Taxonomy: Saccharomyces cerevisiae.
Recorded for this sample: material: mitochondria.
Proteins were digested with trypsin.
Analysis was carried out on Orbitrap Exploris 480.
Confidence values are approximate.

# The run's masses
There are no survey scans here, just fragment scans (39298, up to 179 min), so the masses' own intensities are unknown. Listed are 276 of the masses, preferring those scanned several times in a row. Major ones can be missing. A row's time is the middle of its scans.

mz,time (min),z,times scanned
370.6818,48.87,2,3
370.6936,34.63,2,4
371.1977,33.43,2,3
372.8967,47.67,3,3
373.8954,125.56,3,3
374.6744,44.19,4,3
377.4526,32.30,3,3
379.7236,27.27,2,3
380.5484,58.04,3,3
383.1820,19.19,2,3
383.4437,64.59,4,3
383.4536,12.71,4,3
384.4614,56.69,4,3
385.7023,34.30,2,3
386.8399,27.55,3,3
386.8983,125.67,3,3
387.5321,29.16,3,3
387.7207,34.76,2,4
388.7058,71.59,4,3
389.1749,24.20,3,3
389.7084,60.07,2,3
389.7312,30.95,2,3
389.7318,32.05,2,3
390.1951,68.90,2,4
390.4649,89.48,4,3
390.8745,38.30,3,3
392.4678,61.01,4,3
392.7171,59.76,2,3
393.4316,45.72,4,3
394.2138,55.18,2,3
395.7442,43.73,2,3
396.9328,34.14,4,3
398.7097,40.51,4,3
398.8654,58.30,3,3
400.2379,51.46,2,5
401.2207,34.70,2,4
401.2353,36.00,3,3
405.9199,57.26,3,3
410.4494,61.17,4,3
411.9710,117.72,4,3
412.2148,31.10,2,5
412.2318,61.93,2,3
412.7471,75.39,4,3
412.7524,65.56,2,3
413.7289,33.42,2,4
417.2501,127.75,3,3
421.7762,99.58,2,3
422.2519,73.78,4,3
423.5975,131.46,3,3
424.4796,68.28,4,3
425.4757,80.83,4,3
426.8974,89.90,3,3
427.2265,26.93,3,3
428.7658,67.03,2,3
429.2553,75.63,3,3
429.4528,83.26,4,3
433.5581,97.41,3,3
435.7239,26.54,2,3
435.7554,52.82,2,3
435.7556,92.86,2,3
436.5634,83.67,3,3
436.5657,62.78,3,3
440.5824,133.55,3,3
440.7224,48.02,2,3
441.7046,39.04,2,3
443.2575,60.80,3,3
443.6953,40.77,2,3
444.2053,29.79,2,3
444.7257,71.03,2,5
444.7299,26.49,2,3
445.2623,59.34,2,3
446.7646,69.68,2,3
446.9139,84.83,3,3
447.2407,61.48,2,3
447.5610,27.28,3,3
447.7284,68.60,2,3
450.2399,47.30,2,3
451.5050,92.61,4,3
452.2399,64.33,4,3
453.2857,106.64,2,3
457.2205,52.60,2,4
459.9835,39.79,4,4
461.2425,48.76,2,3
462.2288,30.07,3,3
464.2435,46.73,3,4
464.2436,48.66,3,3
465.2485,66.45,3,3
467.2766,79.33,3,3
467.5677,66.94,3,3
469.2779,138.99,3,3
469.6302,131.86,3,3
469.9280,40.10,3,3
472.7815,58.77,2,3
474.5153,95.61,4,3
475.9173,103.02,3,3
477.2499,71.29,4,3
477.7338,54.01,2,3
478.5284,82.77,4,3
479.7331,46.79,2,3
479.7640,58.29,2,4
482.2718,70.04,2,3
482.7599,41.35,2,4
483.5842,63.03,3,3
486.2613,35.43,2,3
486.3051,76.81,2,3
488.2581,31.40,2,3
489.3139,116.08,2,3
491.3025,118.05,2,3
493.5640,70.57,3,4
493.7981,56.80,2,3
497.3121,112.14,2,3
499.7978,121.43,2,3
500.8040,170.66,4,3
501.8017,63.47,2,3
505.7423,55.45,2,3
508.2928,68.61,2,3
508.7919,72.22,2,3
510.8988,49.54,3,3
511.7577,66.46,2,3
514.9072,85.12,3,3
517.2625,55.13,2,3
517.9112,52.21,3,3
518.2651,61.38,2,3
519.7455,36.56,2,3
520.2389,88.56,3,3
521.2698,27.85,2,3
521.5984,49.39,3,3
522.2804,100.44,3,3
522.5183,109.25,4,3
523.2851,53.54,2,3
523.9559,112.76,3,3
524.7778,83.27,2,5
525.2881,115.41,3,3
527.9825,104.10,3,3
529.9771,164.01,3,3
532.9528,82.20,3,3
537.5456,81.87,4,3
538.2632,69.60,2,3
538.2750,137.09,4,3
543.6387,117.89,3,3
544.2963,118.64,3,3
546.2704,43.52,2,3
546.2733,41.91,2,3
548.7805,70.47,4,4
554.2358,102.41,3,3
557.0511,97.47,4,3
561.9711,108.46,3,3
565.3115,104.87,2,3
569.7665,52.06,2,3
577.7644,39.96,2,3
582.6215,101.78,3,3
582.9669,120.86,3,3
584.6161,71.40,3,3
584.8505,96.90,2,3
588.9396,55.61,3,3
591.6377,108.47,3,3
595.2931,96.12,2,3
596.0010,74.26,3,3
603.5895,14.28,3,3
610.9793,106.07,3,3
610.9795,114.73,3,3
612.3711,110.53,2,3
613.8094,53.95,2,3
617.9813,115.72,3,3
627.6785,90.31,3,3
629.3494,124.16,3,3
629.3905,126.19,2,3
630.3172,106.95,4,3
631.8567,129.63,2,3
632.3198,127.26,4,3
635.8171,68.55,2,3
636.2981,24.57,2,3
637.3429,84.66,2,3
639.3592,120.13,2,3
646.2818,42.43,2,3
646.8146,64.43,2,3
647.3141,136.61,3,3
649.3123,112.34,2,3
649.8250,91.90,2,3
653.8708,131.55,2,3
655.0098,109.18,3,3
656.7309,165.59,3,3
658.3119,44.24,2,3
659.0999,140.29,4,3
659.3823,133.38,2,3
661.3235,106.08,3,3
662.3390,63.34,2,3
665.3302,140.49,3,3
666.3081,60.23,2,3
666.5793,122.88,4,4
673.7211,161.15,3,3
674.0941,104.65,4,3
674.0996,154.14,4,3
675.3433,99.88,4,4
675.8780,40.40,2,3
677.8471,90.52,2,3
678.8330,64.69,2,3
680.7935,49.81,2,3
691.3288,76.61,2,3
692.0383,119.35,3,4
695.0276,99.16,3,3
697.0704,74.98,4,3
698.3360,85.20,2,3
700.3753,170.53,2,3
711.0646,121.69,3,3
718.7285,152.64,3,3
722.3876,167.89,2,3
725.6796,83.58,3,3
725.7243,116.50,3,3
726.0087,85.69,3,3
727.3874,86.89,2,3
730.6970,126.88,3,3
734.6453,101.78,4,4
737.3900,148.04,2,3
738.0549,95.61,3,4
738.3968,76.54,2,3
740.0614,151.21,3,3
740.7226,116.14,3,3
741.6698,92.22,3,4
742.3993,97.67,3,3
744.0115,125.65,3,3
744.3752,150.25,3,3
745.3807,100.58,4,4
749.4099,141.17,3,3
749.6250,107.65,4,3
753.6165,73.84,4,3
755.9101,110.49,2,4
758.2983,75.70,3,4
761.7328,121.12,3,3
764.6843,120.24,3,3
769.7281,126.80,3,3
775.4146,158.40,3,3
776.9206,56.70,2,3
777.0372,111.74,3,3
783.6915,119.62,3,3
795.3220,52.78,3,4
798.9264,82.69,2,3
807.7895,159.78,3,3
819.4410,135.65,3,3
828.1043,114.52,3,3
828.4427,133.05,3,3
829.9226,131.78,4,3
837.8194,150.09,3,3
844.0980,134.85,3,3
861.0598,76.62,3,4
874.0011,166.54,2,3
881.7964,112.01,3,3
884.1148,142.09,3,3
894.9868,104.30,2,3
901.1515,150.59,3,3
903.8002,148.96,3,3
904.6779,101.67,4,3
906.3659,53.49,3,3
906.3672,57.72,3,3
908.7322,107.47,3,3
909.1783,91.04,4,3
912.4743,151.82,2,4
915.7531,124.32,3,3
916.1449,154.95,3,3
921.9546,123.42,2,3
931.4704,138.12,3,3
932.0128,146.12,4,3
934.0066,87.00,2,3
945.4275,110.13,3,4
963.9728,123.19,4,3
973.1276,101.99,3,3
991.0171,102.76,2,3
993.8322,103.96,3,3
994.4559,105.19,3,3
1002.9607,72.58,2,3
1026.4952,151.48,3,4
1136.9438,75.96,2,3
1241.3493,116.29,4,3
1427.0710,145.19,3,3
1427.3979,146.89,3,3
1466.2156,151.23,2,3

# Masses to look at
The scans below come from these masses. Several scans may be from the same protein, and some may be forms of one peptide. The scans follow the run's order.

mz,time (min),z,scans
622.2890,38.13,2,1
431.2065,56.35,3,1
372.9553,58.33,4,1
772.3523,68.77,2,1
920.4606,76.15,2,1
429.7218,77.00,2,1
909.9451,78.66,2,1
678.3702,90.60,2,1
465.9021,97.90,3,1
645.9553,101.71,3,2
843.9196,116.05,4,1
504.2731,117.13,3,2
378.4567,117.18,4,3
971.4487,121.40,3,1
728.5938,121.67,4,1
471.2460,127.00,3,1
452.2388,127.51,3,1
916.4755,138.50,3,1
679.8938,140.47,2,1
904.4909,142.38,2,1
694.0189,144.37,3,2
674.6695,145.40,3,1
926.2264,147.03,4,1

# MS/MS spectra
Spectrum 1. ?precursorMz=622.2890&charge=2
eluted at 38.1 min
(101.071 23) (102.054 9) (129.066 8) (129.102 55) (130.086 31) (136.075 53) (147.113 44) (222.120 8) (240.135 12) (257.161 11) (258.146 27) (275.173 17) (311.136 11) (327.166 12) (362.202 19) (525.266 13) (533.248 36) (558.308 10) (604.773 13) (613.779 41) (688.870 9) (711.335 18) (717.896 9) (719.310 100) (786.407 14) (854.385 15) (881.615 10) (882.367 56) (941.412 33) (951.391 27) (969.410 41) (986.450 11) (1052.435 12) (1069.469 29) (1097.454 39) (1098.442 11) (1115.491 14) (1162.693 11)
Peak annotations:
immonium Q: 101.071
immonium E: 102.054
y1-H2O+: 129.102
y1-NH3+: 130.086
immonium Y: 136.075
y1+: 147.113
y2-H2O+: 257.161
y2-NH3+: 258.146
y2+: 275.173
y3+: 362.202
y4+: 525.266
b4+: 533.248
p-NH3++: 613.779
y6+: 711.335
b6+: 719.310
b7+: 882.367
a8+: 941.412
b8-H2O+: 951.391
b8+: 969.410
y9-H2O+: 1069.469
b9+: 1097.454
Likeliest peptide: RFNN[Deamidated]GEYSQK (confident, 98%)

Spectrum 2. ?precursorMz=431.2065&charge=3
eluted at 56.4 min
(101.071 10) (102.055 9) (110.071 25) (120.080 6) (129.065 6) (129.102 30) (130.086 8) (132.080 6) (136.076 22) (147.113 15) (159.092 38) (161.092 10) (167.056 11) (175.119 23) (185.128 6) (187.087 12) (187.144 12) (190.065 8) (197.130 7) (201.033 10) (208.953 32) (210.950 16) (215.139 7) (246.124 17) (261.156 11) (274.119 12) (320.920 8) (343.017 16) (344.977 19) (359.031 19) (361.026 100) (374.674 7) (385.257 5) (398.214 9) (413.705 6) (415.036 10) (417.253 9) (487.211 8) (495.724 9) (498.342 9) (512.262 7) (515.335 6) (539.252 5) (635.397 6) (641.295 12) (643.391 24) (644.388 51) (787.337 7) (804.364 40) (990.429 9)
Peak annotations:
immonium E: 102.055
immonium H: 110.071
y1-H2O+: 129.102
y1-NH3+: 130.086
immonium Y: 136.076
y1+: 147.113
immonium W: 159.092
a2+: 187.144
b2-H2O+: 197.130
b2+: 215.139
y2+: 261.156
y3+: 398.214
y7-NH3++: 487.211
y7++: 495.724
y4+: 512.262
y5+: 641.295
y6-NH3+: 787.337
y6+: 804.364
Likeliest peptide: ITSWYENHNK (confident, 99%)

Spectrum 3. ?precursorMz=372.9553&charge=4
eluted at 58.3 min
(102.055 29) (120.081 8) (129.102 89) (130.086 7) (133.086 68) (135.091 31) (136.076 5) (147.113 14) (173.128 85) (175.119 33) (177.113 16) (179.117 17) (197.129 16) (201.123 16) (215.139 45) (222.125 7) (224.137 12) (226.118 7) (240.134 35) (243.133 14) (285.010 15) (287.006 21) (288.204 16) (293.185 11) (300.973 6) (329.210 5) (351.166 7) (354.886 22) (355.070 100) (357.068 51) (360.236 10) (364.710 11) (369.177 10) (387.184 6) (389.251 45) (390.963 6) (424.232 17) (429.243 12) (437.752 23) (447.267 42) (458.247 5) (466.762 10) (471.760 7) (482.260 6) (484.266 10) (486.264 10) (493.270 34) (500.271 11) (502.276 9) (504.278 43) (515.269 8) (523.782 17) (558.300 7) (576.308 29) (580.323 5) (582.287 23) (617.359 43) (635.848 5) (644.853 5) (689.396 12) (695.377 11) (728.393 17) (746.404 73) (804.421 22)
Peak annotations:
immonium E: 102.055
a2+: 173.128
y1+: 175.119
b2+: 201.123
y4++: 224.137
y3+: 360.236
int(IESG): 387.184
y4+: 447.267
y8-NH3++: 458.247
y8++: 466.762
y9-NH3++: 515.269
y9++: 523.782
y5-H2O+: 558.300
y5+: 576.308
y10++: 580.323
y11-H2O++: 635.848
y11++: 644.853
y6+: 689.396
y7+: 804.421
Likeliest peptide: SLEINKDIESGKR (confident, 99%)

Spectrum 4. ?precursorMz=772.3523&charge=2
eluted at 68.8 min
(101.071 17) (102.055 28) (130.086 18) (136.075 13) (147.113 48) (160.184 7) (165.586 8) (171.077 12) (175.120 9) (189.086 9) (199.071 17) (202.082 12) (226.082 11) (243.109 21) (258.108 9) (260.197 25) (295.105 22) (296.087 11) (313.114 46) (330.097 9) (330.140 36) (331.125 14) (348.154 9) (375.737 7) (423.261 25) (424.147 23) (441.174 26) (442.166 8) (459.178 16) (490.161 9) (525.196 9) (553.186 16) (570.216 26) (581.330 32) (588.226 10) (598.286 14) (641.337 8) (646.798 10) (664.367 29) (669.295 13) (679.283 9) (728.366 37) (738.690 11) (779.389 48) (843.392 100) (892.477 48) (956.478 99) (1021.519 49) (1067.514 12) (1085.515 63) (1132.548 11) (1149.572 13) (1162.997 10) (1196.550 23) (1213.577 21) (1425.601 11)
Peak annotations:
immonium Q: 101.071
a1+: 102.055
y1-NH3+: 130.086
immonium Y: 136.075
y1+: 147.113
a2+: 189.086
b2-H2O+: 199.071
int(SN): 202.082
int(NQ): 243.109
int(QE): 258.108
y2+: 260.197
b3-H2O+: 313.114
int(SNQ): 330.140
b3+: 331.125
y3+: 423.261
b4-H2O+: 441.174
b4+: 459.178
b5-H2O+: 570.216
y5+: 581.330
b5+: 588.226
y10-H2O++: 598.286
y6-CH4SO+: 664.367
y6+: 728.366
y7-CH4SO+: 779.389
y7+: 843.392
y8-CH4SO+: 892.477
y8+: 956.478
y9-CH4SO+: 1021.519
y9-H2O+: 1067.514
y9+: 1085.515
y10-CH4SO+: 1149.572
y10-NH3+: 1196.550
y10+: 1213.577
Likeliest peptide: ESNQELDM[Oxidation]GTYIK (confident, 99%)

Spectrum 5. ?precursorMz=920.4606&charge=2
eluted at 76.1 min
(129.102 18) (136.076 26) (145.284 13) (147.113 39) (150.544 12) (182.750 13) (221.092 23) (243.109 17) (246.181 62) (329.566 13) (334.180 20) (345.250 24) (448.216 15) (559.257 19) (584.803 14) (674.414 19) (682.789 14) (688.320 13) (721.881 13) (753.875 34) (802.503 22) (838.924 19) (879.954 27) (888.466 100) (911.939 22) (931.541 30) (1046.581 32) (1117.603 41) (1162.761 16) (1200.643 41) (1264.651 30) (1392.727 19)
Peak annotations:
y1-H2O+: 129.102
immonium Y: 136.076
y1+: 147.113
b2+: 221.092
int(NQ): 243.109
y2+: 246.181
b3+: 334.180
y3+: 345.250
b4+: 448.216
b5-NH3+: 559.257
y6+: 674.414
b12-H2O++: 682.789
y13-CH4SO++: 721.881
y13++: 753.875
y7+: 802.503
y15++: 838.924
p-CH4SO++: 888.466
p-NH3++: 911.939
y8+: 931.541
y9+: 1046.581
y10+: 1117.603
y11-CH4SO+: 1200.643
y11+: 1264.651
y12+: 1392.727
Likeliest peptide: YGLNQM[Oxidation]ADEKESLVVK (confident, 99%)

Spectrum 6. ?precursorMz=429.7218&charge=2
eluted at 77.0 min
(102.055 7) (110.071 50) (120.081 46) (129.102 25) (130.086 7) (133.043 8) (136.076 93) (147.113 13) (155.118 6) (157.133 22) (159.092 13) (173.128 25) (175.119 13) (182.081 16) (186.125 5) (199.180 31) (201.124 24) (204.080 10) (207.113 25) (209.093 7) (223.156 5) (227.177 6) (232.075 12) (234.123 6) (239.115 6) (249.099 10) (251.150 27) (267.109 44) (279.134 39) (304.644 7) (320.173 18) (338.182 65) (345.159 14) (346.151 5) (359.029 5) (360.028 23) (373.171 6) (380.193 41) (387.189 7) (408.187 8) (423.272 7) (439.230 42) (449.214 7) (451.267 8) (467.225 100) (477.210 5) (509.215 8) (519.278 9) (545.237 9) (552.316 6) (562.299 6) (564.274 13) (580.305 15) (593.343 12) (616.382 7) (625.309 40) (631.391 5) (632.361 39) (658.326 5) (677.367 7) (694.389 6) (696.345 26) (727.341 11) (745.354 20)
Peak annotations:
immonium E: 102.055
immonium H: 110.071
immonium Y: 136.076
a2+: 173.128
y1+: 182.081
b2+: 201.124
y2+: 279.134
int(SLH-H2O): 320.173
int(SLH): 338.182
int(LHE): 380.193
a4+: 423.272
b4+: 451.267
int(SLHE): 467.225
y4+: 545.237
a5+: 552.316
b5-H2O+: 562.299
b5+: 580.305
y5+: 658.326
b6+: 677.367
y6-H2O+: 727.341
y6+: 745.354
Likeliest peptide: LSLHEPY (confident, 99%)

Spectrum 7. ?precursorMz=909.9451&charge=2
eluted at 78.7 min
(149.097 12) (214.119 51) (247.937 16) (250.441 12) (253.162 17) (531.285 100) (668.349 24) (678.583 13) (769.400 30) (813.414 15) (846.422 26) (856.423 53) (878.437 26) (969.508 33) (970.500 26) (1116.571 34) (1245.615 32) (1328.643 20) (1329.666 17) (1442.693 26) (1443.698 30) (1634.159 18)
Peak annotations:
b3+: 214.119
y5+: 531.285
y6+: 668.349
y7+: 769.400
y8+: 856.423
y9+: 969.508
y10+: 1116.571
y11+: 1245.615
y13-CH4SO+: 1442.693
y13-CH4SO+ iso1: 1443.698
Likeliest peptide: GGVVNM[Oxidation]EFLSTHPASTR (confident, 99%)

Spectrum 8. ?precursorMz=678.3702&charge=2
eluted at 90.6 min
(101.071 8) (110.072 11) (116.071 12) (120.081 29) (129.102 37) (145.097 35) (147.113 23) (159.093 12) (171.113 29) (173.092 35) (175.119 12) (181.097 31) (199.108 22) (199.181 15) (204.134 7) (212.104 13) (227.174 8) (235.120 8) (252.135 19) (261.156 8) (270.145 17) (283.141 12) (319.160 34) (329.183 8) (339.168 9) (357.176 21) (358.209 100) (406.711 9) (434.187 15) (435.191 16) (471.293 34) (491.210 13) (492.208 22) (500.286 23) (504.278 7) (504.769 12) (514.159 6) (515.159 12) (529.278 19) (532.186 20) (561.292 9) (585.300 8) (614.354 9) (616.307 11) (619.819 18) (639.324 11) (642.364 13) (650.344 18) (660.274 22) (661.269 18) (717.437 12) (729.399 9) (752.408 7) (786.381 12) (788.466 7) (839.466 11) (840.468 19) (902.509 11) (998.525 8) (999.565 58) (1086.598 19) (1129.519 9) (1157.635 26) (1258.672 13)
Peak annotations:
immonium F: 120.081
y1-H2O+: 129.102
int(TA-CO): 145.097
y1+: 147.113
a2+: 171.113
int(TA): 173.092
b2-H2O+: 181.097
b2+: 199.108
y2+: 204.134
int(PN): 212.104
b3-H2O+: 252.135
y3+: 261.156
b3+: 270.145
int(PNA): 283.141
a4+: 329.183
b4-H2O+: 339.168
b4+: 357.176
y4+: 358.209
y5+: 471.293
y10++: 500.286
int(PNAFV): 529.278
int(PNAFVL): 642.364
y7+: 717.437
b8+: 786.381
y8+: 788.466
y9+: 902.509
b10+: 998.525
y10+: 999.565
y11+: 1086.598
y12+: 1157.635
y13+: 1258.672
Likeliest peptide: PTASPNAFVLPGGK (confident, 99%)

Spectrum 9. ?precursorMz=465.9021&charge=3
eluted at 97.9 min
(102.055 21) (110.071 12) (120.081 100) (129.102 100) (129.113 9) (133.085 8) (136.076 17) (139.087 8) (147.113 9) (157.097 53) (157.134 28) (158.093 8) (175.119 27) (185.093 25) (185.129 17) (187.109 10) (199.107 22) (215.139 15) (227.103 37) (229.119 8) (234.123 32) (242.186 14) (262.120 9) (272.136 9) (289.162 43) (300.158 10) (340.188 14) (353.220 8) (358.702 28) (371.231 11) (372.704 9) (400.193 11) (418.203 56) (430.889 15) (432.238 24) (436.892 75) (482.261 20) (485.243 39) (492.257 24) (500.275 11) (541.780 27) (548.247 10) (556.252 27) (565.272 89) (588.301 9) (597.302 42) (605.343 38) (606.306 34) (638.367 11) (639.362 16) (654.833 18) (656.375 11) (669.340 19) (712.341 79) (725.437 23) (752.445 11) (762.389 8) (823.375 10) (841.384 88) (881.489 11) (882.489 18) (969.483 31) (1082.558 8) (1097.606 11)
Peak annotations:
immonium E: 102.055
immonium F: 120.081
immonium R: 129.113
a2+: 157.097
y1-NH3+: 158.093
y1+: 175.119
b2+: 185.093
int(PE-CO): 199.107
int(PE): 227.103
int(LK): 242.186
y2-NH3+: 272.136
y2+: 289.162
int(PEL): 340.188
int(ELK-H2O): 353.220
int(ELK): 371.231
y3-H2O+: 400.193
y3+: 418.203
y10+++: 436.892
y7++: 485.243
int(ELKE): 500.275
y8++: 541.780
y4-NH3+: 548.247
y4+: 565.272
y9-H2O++: 597.302
y9++: 606.306
y10++: 654.833
y5+: 712.341
y6-H2O+: 823.375
y6+: 841.384
y7+: 969.483
y8+: 1082.558
Likeliest peptide: SPELKEFFENR (confident, 99%)

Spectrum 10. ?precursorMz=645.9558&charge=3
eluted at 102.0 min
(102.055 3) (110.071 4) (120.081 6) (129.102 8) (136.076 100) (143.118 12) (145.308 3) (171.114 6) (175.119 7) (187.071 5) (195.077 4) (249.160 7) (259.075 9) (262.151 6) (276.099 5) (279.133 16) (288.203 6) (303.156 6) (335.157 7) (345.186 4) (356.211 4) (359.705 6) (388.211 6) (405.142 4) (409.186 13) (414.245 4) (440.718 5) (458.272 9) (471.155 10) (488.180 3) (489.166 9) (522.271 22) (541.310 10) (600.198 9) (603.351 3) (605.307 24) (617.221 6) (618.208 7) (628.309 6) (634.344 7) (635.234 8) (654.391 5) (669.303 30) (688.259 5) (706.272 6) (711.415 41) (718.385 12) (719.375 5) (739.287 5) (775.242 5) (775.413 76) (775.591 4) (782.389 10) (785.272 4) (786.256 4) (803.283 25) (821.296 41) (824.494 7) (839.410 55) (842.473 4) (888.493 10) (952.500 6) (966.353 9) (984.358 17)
Peak annotations:
immonium E: 102.055
immonium Y: 136.076
int(IG-CO): 143.118
int(IG): 171.114
y1+: 175.119
int(AD): 187.071
b2-NH3+: 259.075
y2+: 262.151
b2+: 276.099
y5++: 335.157
b3+: 405.142
b4-H2O+: 488.180
b4-NH3+: 489.166
b5-H2O+: 617.221
b5-NH3+: 618.208
b5+: 635.234
y5+: 669.303
b6-H2O+: 688.259
b6+: 706.272
y6+: 782.389
b7-H2O+: 803.283
b7+: 821.296
y7+: 839.410
y8+: 952.500
b8-H2O+: 966.353
b8+: 984.358
Likeliest peptide: QM[Oxidation]ETEADYIGLM[Dioxidation]IMSR (tentative, 50%); else QM[Oxidation]ETEADYIGLMIM[Dioxidation]SR (tentative, 40%)
The fragments leave the site open.

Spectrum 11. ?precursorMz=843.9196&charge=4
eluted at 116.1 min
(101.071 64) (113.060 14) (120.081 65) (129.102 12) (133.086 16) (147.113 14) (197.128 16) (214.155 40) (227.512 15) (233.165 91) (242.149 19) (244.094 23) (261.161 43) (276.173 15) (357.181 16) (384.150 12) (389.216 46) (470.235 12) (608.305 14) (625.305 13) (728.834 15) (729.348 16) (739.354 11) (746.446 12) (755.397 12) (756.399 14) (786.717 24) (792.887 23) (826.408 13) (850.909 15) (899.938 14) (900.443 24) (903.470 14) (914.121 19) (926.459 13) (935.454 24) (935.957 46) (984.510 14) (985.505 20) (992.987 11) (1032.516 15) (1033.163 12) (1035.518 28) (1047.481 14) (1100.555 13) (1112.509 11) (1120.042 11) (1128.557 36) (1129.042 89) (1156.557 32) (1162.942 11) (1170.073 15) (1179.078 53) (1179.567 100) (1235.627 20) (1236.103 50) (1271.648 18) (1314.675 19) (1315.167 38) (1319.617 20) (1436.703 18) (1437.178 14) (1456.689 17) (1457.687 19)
Peak annotations:
immonium Q: 101.071
immonium F: 120.081
y1-H2O+: 129.102
y1+: 147.113
int(LQ-CO): 214.155
a2+: 233.165
int(LQ): 242.149
int(DQ): 244.094
b2+: 261.161
int(QID): 357.181
b3+: 389.216
y13++: 728.834
y7+: 755.397
y14++: 792.887
y16++: 899.938
y16++ iso1: 900.443
b8+: 903.470
y17-H2O++: 926.459
y17++: 935.454
y17++ iso1: 935.957
y9+: 984.510
y19++: 1035.518
b10-NH3+: 1100.555
y21-NH3++: 1120.042
y21++: 1128.557
b21-NH3++: 1129.042
y11+: 1156.557
y22-H2O++: 1170.073
y22++: 1179.078
y23++: 1235.627
y25++: 1314.675
y25++ iso1: 1315.167
y12+: 1319.617
y13+: 1456.689
y13+ iso1: 1457.687
Likeliest peptide: FLQIDQSAITGESLAVDKHYGDQTFSSSTVK (confident, 99%)

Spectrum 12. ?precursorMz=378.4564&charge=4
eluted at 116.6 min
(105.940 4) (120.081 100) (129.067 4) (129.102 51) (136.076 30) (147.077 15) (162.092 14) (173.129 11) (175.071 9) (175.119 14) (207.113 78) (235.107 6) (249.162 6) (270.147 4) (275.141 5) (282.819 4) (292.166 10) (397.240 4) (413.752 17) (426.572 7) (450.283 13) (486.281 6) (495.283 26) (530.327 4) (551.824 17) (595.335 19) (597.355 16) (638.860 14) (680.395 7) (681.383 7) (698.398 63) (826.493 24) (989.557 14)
Peak annotations:
immonium F: 120.081
immonium Y: 136.076
int(SS-CO): 147.077
int(SS): 175.071
y1+: 175.119
a2+: 207.113
b2+: 235.107
int(YK): 292.166
y6++: 413.752
y3+: 450.283
y7-H2O++: 486.281
y7++: 495.283
y8++: 551.824
y9++: 595.335
y4+: 597.355
y10++: 638.860
y5-H2O+: 680.395
y5-NH3+: 681.383
y5+: 698.398
y6+: 826.493
y7+: 989.557
Likeliest peptide: SFSSLYKTFFKR (confident, 99%)

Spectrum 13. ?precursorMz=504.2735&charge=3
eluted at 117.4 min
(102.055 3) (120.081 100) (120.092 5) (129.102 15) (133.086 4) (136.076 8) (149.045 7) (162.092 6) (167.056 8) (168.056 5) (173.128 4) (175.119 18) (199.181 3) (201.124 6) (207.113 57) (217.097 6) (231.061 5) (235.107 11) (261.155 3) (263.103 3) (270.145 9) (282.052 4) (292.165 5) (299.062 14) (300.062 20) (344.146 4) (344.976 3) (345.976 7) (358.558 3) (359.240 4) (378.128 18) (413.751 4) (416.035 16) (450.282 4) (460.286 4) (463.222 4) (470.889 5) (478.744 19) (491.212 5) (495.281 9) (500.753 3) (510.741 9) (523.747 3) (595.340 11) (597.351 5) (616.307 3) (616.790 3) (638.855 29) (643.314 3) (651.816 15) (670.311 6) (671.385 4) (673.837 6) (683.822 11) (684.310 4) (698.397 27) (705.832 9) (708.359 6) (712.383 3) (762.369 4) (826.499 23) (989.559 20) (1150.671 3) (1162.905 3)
The same neutral mass as scan 12, in a different charge state. Shared peaks include scan 12's y4+, y5+, y6+, y6++, y7+, y7++, y9++ and y10++.
Peak annotations:
immonium F: 120.081
immonium Y: 136.076
int(SL-CO): 173.128
y1+: 175.119
int(SL): 201.124
a2+: 207.113
b2-H2O+: 217.097
b2+: 235.107
int(YK): 292.165
y6++: 413.751
y3+: 450.282
y7++: 495.281
y9++: 595.340
y4+: 597.351
y10++: 638.855
y5+: 698.397
y11++: 712.383
y6+: 826.499
y7+: 989.559
Likeliest peptide: SFSSLYKTFFKR (confident, 99%)

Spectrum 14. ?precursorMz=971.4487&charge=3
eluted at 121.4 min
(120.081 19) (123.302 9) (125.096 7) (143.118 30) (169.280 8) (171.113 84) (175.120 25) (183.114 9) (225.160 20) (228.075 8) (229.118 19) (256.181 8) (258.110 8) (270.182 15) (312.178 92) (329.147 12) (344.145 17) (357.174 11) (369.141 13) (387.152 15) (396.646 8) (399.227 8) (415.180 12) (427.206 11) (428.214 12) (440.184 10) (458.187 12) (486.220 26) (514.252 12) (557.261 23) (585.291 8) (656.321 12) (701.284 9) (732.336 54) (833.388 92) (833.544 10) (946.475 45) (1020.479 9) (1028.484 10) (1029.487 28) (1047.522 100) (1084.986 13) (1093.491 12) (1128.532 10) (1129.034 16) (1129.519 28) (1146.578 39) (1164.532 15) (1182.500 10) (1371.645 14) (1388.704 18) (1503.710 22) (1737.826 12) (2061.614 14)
Peak annotations:
immonium F: 120.081
a2+: 143.118
b2+: 171.113
y1+: 175.120
int(VE): 229.118
int(DAA): 258.110
b3+: 270.182
y2+: 312.178
int(DAAA): 329.147
int(VED): 344.145
int(EDAA): 387.152
b4+: 399.227
int(AVED): 415.180
y3+: 427.206
b5+: 514.252
b6+: 585.291
b7+: 656.321
y6+: 732.336
y7+: 833.388
y8+: 946.475
y9+: 1047.522
y19-NH3++: 1084.986
y19++: 1093.491
y10+: 1146.578
y21++: 1164.532
y12+: 1388.704
y13+: 1503.710
y15+: 1737.826
Likeliest peptide: VAVEDAAAEN[Deamidated]GFSFDNQVTITGTFDHR (leaning, 70%)

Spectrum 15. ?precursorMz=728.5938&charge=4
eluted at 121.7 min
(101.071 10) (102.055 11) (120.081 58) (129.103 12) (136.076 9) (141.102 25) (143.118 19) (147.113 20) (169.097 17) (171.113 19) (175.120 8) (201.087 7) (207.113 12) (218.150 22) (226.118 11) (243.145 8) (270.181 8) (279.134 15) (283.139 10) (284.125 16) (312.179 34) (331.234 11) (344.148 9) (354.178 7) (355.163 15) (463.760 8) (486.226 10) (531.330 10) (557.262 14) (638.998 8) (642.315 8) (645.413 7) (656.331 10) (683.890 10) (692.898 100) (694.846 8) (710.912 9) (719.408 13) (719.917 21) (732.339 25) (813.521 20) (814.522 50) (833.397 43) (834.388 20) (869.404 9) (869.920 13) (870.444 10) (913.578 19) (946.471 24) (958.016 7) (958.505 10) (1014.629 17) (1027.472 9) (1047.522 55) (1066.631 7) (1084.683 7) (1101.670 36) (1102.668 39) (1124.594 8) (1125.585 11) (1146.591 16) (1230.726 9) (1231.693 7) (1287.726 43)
Peak annotations:
immonium Q: 101.071
immonium E: 102.055
immonium F: 120.081
a2+: 143.118
b2+: 171.113
y1+: 175.120
b3+: 270.181
y2+: 312.179
int(VED): 344.148
b7+: 656.331
y12++: 694.846
y6+: 732.339
y7+: 833.397
y15++: 869.404
y8+: 946.471
b11+: 1027.472
y9+: 1047.522
y10+: 1146.591
Likeliest peptide: VAVEDAAAENGFSFDNQVTITGTFDHR (confident, 99%)

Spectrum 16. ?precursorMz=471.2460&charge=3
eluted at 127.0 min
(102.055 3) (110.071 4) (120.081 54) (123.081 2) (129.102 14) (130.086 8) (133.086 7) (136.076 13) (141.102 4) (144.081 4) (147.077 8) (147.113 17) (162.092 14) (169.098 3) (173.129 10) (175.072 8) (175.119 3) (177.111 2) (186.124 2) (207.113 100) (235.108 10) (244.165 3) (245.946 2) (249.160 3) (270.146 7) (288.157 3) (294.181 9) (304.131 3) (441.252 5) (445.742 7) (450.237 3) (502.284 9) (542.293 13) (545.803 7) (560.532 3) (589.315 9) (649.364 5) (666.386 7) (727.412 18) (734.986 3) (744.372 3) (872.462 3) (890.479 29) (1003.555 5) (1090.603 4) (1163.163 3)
Compared with scan 12, this peptide measures about 99.08 Da lighter. Shared peaks include that scan's b2+. Moved by the same mass, divided by the ion's charge: that scan's y6+ to 727.412 (y5+ here), y7+ to 890.479 (y6+ here), y7++ to 445.742 (y6++ here), y8++ to 502.284 (y7++ here), y9++ to 545.803 (y8++ here).
Peak annotations:
immonium F: 120.081
y1-H2O+: 129.102
y1-NH3+: 130.086
immonium Y: 136.076
int(SS-CO): 147.077
y1+: 147.113
int(SS): 175.072
a2+: 207.113
b2+: 235.108
int(SSL-H2O): 270.146
int(SSL): 288.157
y2+: 294.181
b3-H2O+: 304.131
y3+: 441.252
y6++: 445.742
int(YK[Carbamidomethyl]T): 450.237
y7++: 502.284
y4+: 542.293
y8++: 545.803
y9++: 589.315
y5+: 727.412
y6-H2O+: 872.462
y6+: 890.479
y7+: 1003.555
y8+: 1090.603
Likeliest peptide: SFSSLYK[Carbamidomethyl]TFFK (fairly confident, 90%)

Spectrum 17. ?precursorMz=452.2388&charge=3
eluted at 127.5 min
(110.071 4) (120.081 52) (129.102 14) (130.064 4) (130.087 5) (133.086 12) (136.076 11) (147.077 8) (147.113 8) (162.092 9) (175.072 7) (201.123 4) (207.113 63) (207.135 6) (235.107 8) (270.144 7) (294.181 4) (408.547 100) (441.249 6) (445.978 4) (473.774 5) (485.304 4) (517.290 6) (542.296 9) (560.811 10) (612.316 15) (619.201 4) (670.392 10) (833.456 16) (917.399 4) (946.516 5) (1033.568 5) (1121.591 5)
Compared with scan 16, this peptide measures about 57.02 Da lighter. Recurring here: that scan's b2+, y1+, y2+, y3+ and y4+. Shifted by that mass, divided by the ion's charge: scan 16's y5+ to 670.392, y6+ to 833.456, y7++ to 473.774, y8+ to 1033.568, y8++ to 517.290.
Peak annotations:
immonium F: 120.081
y1-H2O+: 129.102
y1-NH3+: 130.087
immonium Y: 136.076
int(SS-CO): 147.077
y1+: 147.113
int(SS): 175.072
int(SL): 201.123
a2+: 207.113
b2+: 235.107
y2+: 294.181
y3+: 441.249
y7++: 473.774
y8++: 517.290
y4+: 542.296
y9++: 560.811
y5+: 670.392
y6+: 833.456
y8+: 1033.568
Likeliest peptide: SFSSLYKTFFK (confident, 99%)

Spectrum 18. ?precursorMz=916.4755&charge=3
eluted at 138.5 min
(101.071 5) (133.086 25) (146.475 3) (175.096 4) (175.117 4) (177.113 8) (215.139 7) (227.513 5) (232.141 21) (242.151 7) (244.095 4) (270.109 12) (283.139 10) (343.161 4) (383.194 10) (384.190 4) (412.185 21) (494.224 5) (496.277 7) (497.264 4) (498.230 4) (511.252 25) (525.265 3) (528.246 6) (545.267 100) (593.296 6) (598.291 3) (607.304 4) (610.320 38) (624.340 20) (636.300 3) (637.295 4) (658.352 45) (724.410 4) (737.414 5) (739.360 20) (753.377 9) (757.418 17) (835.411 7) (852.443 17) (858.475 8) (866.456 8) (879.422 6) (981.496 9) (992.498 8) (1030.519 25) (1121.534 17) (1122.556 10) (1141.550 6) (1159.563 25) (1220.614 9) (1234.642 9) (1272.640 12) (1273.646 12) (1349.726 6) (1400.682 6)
Peak annotations:
immonium Q: 101.071
y1+: 175.117
a2+: 215.139
y2+: 232.141
int(LQ): 242.151
int(NE): 244.095
int(PGD): 270.109
int(PAN): 283.139
int(NEV): 343.161
int(PGDI): 383.194
int(PANE): 412.185
int(PGDIL): 496.277
int(PANEV): 511.252
b5+: 525.265
y5-NH3+: 528.246
y5+: 545.267
int(PANEVV): 610.320
b6-H2O+: 636.300
y6+: 658.352
b7+: 753.377
y7+: 757.418
b8-NH3+: 835.411
b8+: 852.443
y8+: 858.475
y10+: 1030.519
b11+: 1121.534
y11-H2O+: 1141.550
y11+: 1159.563
b12+: 1234.642
y12+: 1272.640
y12+ iso1: 1273.646
y13+: 1400.682
Likeliest peptide: EIPANEVVPGDILQLEDGTVIPTDGR (confident, 99%)

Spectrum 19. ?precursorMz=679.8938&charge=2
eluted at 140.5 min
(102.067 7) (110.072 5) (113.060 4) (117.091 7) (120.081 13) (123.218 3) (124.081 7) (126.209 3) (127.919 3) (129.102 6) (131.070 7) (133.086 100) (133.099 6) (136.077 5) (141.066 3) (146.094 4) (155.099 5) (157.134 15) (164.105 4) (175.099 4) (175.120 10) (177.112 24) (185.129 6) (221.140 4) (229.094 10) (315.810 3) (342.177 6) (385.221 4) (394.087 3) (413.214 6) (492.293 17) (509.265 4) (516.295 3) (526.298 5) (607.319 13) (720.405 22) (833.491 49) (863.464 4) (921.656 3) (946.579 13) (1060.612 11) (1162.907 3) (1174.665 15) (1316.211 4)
Peak annotations:
immonium F: 120.081
a2+: 157.134
y1+: 175.120
b2+: 185.129
int(NN): 229.094
int(INN): 342.177
a4+: 385.221
b4+: 413.214
y4+: 492.293
b5-NH3+: 509.265
b5+: 526.298
y5+: 607.319
y6+: 720.405
y7+: 833.491
y8+: 946.579
y9+: 1060.612
y10+: 1174.665
Likeliest peptide: AINNILLDGFLR (confident, 99%)

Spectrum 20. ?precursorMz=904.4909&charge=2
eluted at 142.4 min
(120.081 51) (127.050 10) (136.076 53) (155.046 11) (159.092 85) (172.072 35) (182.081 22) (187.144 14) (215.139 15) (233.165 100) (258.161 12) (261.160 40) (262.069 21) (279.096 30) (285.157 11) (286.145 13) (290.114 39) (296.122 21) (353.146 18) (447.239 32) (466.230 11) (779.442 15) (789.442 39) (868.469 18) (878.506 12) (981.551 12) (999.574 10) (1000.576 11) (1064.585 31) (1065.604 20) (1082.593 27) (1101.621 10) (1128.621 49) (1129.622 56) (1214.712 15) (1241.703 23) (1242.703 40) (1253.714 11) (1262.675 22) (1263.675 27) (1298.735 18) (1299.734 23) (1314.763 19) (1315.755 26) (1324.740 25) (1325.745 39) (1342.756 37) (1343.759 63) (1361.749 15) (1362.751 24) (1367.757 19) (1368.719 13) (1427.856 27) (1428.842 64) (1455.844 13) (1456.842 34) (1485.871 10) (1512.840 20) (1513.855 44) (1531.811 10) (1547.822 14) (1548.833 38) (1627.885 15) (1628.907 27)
Peak annotations:
immonium F: 120.081
immonium Y: 136.076
immonium W: 159.092
int(GN): 172.072
y1+: 182.081
int(LT-CO): 187.144
int(LT): 215.139
a2+: 233.165
b2+: 261.160
y2-NH3+: 279.096
int(IGN): 285.157
y2+: 296.122
y3+: 353.146
b3+: 447.239
y4+: 466.230
b6+: 789.442
b8+: 999.574
b8+ iso1: 1000.576
b9+: 1128.621
b9+ iso1: 1129.622
b10+: 1241.703
y11+: 1262.675
y11+ iso1: 1263.675
a11+: 1314.763
a11+ iso1: 1315.755
b11-H2O+: 1324.740
b11-H2O+ iso1: 1325.745
b11+: 1342.756
y12+: 1361.749
y12+ iso1: 1362.751
b12+: 1455.844
y13+: 1547.822
Likeliest peptide: FIWVSRPLELTIGNY (confident, 99%)

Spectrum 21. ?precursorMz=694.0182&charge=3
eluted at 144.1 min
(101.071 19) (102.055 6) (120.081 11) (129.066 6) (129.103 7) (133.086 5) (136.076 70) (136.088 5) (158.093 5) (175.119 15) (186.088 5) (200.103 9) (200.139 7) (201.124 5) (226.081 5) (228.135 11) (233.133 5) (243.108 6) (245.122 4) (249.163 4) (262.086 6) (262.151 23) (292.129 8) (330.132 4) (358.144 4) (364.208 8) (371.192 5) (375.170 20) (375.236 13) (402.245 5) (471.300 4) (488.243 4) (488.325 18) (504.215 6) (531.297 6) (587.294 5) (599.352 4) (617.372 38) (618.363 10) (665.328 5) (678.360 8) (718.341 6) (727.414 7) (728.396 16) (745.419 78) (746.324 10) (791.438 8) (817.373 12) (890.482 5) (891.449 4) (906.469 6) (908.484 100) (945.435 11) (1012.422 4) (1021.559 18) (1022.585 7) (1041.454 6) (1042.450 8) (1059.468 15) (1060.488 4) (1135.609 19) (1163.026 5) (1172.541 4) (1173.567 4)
Peak annotations:
immonium Q: 101.071
immonium E: 102.055
immonium Y: 136.076
y1-NH3+: 158.093
y1+: 175.119
int(AQ): 200.103
a2+: 200.139
int(LS): 201.124
b2+: 228.135
int(QN): 243.108
y2-NH3+: 245.122
int(NM[Oxidation]): 262.086
y2+: 262.151
int(YQ): 292.129
int(EEA): 330.132
b3-NH3+: 358.144
y6-H2O++: 364.208
int(QEL): 371.192
b3+: 375.170
y3+: 375.236
y4-NH3+: 471.300
y4+: 488.325
int(NM[Oxidation]LE): 504.215
y5-H2O+: 599.352
y5+: 617.372
a6+: 718.341
y6-H2O+: 727.414
y6-NH3+: 728.396
y6+: 745.419
b6+: 746.324
b7+: 817.373
y7-H2O+: 890.482
y7-NH3+: 891.449
y7+: 908.484
b8+: 945.435
y8+: 1021.559
b9-H2O+: 1041.454
b9-NH3+: 1042.450
b9+: 1059.468
y9+: 1135.609
b10+: 1172.541
Likeliest peptide: LNM[Oxidation]LEEAQNLYQELLSR (confident, 99%)

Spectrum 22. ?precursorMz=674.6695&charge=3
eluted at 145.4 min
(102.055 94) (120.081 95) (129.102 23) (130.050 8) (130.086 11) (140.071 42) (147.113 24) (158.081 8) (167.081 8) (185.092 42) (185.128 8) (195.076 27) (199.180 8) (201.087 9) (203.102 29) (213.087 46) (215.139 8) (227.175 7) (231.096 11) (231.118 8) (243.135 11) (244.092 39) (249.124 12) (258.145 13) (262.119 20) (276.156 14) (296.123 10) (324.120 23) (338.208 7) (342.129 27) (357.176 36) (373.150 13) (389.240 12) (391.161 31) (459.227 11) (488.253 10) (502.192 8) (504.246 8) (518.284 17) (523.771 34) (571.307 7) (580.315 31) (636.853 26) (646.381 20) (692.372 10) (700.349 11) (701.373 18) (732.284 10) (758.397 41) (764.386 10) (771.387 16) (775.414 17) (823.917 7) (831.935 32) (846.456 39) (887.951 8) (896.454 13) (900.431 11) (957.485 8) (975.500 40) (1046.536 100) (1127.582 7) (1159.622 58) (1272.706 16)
Peak annotations:
a1+: 102.055
immonium F: 120.081
y1-H2O+: 129.102
y1-NH3+: 130.086
y1+: 147.113
int(LA): 185.128
int(LL-CO): 199.180
int(AE): 201.087
a2+: 203.102
b2-H2O+: 213.087
int(EL-CO): 215.139
int(LL): 227.175
b2+: 231.096
int(EL): 243.135
int(NE): 244.092
y2-H2O+: 258.145
int(FN): 262.119
y2+: 276.156
b3-H2O+: 342.129
int(NEL): 357.176
int(EFN-H2O): 373.150
y3+: 389.240
int(EFN): 391.161
y8++: 488.253
int(FNEL): 504.246
y4+: 518.284
y9++: 523.771
y10-H2O++: 571.307
y10++: 580.315
y11++: 636.853
y5+: 646.381
y12-H2O++: 692.372
y12++: 701.373
b6-H2O+: 732.284
y13++: 758.397
y6+: 775.414
y14++: 831.935
y7+: 846.456
y15-NH3++: 887.951
y15++: 896.454
y8-H2O+: 957.485
y8+: 975.500
y9+: 1046.536
y10+: 1159.622
y11+: 1272.706
Likeliest peptide: ETEFNELLAEAEKELEK (confident, 99%)

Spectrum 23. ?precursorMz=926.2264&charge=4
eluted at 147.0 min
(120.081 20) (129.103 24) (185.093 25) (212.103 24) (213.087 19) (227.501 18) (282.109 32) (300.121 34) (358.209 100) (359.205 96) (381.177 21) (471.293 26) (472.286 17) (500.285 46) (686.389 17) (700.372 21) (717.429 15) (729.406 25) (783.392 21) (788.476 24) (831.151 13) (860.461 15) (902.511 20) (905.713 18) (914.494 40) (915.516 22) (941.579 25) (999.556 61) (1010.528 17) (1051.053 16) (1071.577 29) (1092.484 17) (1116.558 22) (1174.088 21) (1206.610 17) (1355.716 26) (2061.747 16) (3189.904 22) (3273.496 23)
Compared with scan 8, the neutral mass is about 2346.15 Da heavier. The peaks in common include that scan's y4+, y5+, y7+, y8+, y9+, y10+ and y10++.
Peak annotations:
immonium F: 120.081
y1-H2O+: 129.103
a2+: 185.093
int(PN): 212.103
b2+: 213.087
b3-H2O+: 282.109
b3+: 300.121
y4+: 358.209
b4-H2O+: 381.177
y5+: 471.293
y10++: 500.285
y7+: 717.429
y22+++: 783.392
y8+: 788.476
y9+: 902.511
y10+: 999.556
b19-NH3++: 1051.053
b20++: 1116.558
b21++: 1174.088
y14+: 1355.716
Likeliest peptide: DPSVDNSLLDGIKWEIHVVNDPTASPNAFVLPGGK (fairly confident, 90%)

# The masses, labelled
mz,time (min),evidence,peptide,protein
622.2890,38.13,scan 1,RFNN[Deamidated]GEYSQK,OMA1
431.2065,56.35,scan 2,ITSWYENHNK,QCR9
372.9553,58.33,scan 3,SLEINKDIESGKR,MGR3
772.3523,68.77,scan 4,ESNQELDM[Oxidation]GTYIK,MGR3
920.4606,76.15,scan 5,YGLNQM[Oxidation]ADEKESLVVK,PMA1
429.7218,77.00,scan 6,LSLHEPY,PMA1 (or a close relative)
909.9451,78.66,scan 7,GGVVNM[Oxidation]EFLSTHPASTR,OMA1
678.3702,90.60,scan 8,PTASPNAFVLPGGK,OMA1
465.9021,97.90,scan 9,SPELKEFFENR,MGR3
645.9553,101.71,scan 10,QM[Oxidation]ETEADYIGLM[Dioxidation]IMSR (site uncertain),OMA1
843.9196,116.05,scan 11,FLQIDQSAITGESLAVDKHYGDQTFSSSTVK,PMA1
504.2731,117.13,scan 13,SFSSLYKTFFKR,QCR9
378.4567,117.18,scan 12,SFSSLYKTFFKR,QCR9
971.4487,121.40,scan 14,VAVEDAAAEN[Deamidated]GFSFDNQVTITGTFDHR (uncertain),"LAT1, if the peptide is right"
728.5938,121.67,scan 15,VAVEDAAAENGFSFDNQVTITGTFDHR,LAT1
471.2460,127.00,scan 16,SFSSLYK[Carbamidomethyl]TFFK,QCR9
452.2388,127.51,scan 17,SFSSLYKTFFK,QCR9
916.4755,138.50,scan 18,EIPANEVVPGDILQLEDGTVIPTDGR,PMA1
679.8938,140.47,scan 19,AINNILLDGFLR,OMA1
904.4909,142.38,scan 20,FIWVSRPLELTIGNY,OMA1
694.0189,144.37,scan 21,LNM[Oxidation]LEEAQNLYQELLSR,MGR3
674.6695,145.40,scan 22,ETEFNELLAEAEKELEK,MGR3
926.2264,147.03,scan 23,DPSVDNSLLDGIKWEIHVVNDPTASPNAFVLPGGK,OMA1

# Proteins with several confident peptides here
- Scans 1, 7, 8, 10, 19, 20 and 23: 7 peptides of Mitochondrial metalloendopeptidase OMA1 (OMA1, P36163). These scans cover residues 43-52, 94-108, 146-180, 238-249, 255-270 and 295-311 of its 345 residues.
- Scans 2, 12, 13, 16 and 17: 3 peptides of Cytochrome b-c1 complex subunit 9, mitochondrial (QCR9, P22289). These scans cover residues 2-13 and 36-45 of its 66 residues.
- Scans 3, 4, 9, 21 and 22: 5 peptides of Mitochondrial inner membrane i-AAA protease supercomplex subunit MGR3 (MGR3, Q04472). These scans cover residues 167-183, 213-225, 242-252, 378-390 and 472-488 of its 501 residues.
- Scans 5, 6, 11 and 18: 4 peptides of Plasma membrane ATPase 1 (PMA1, P05030). These scans cover residues 100-115, 190-215, 222-252 and 388-394 of its 918 residues. 1 of the peptides could also come from a close relative.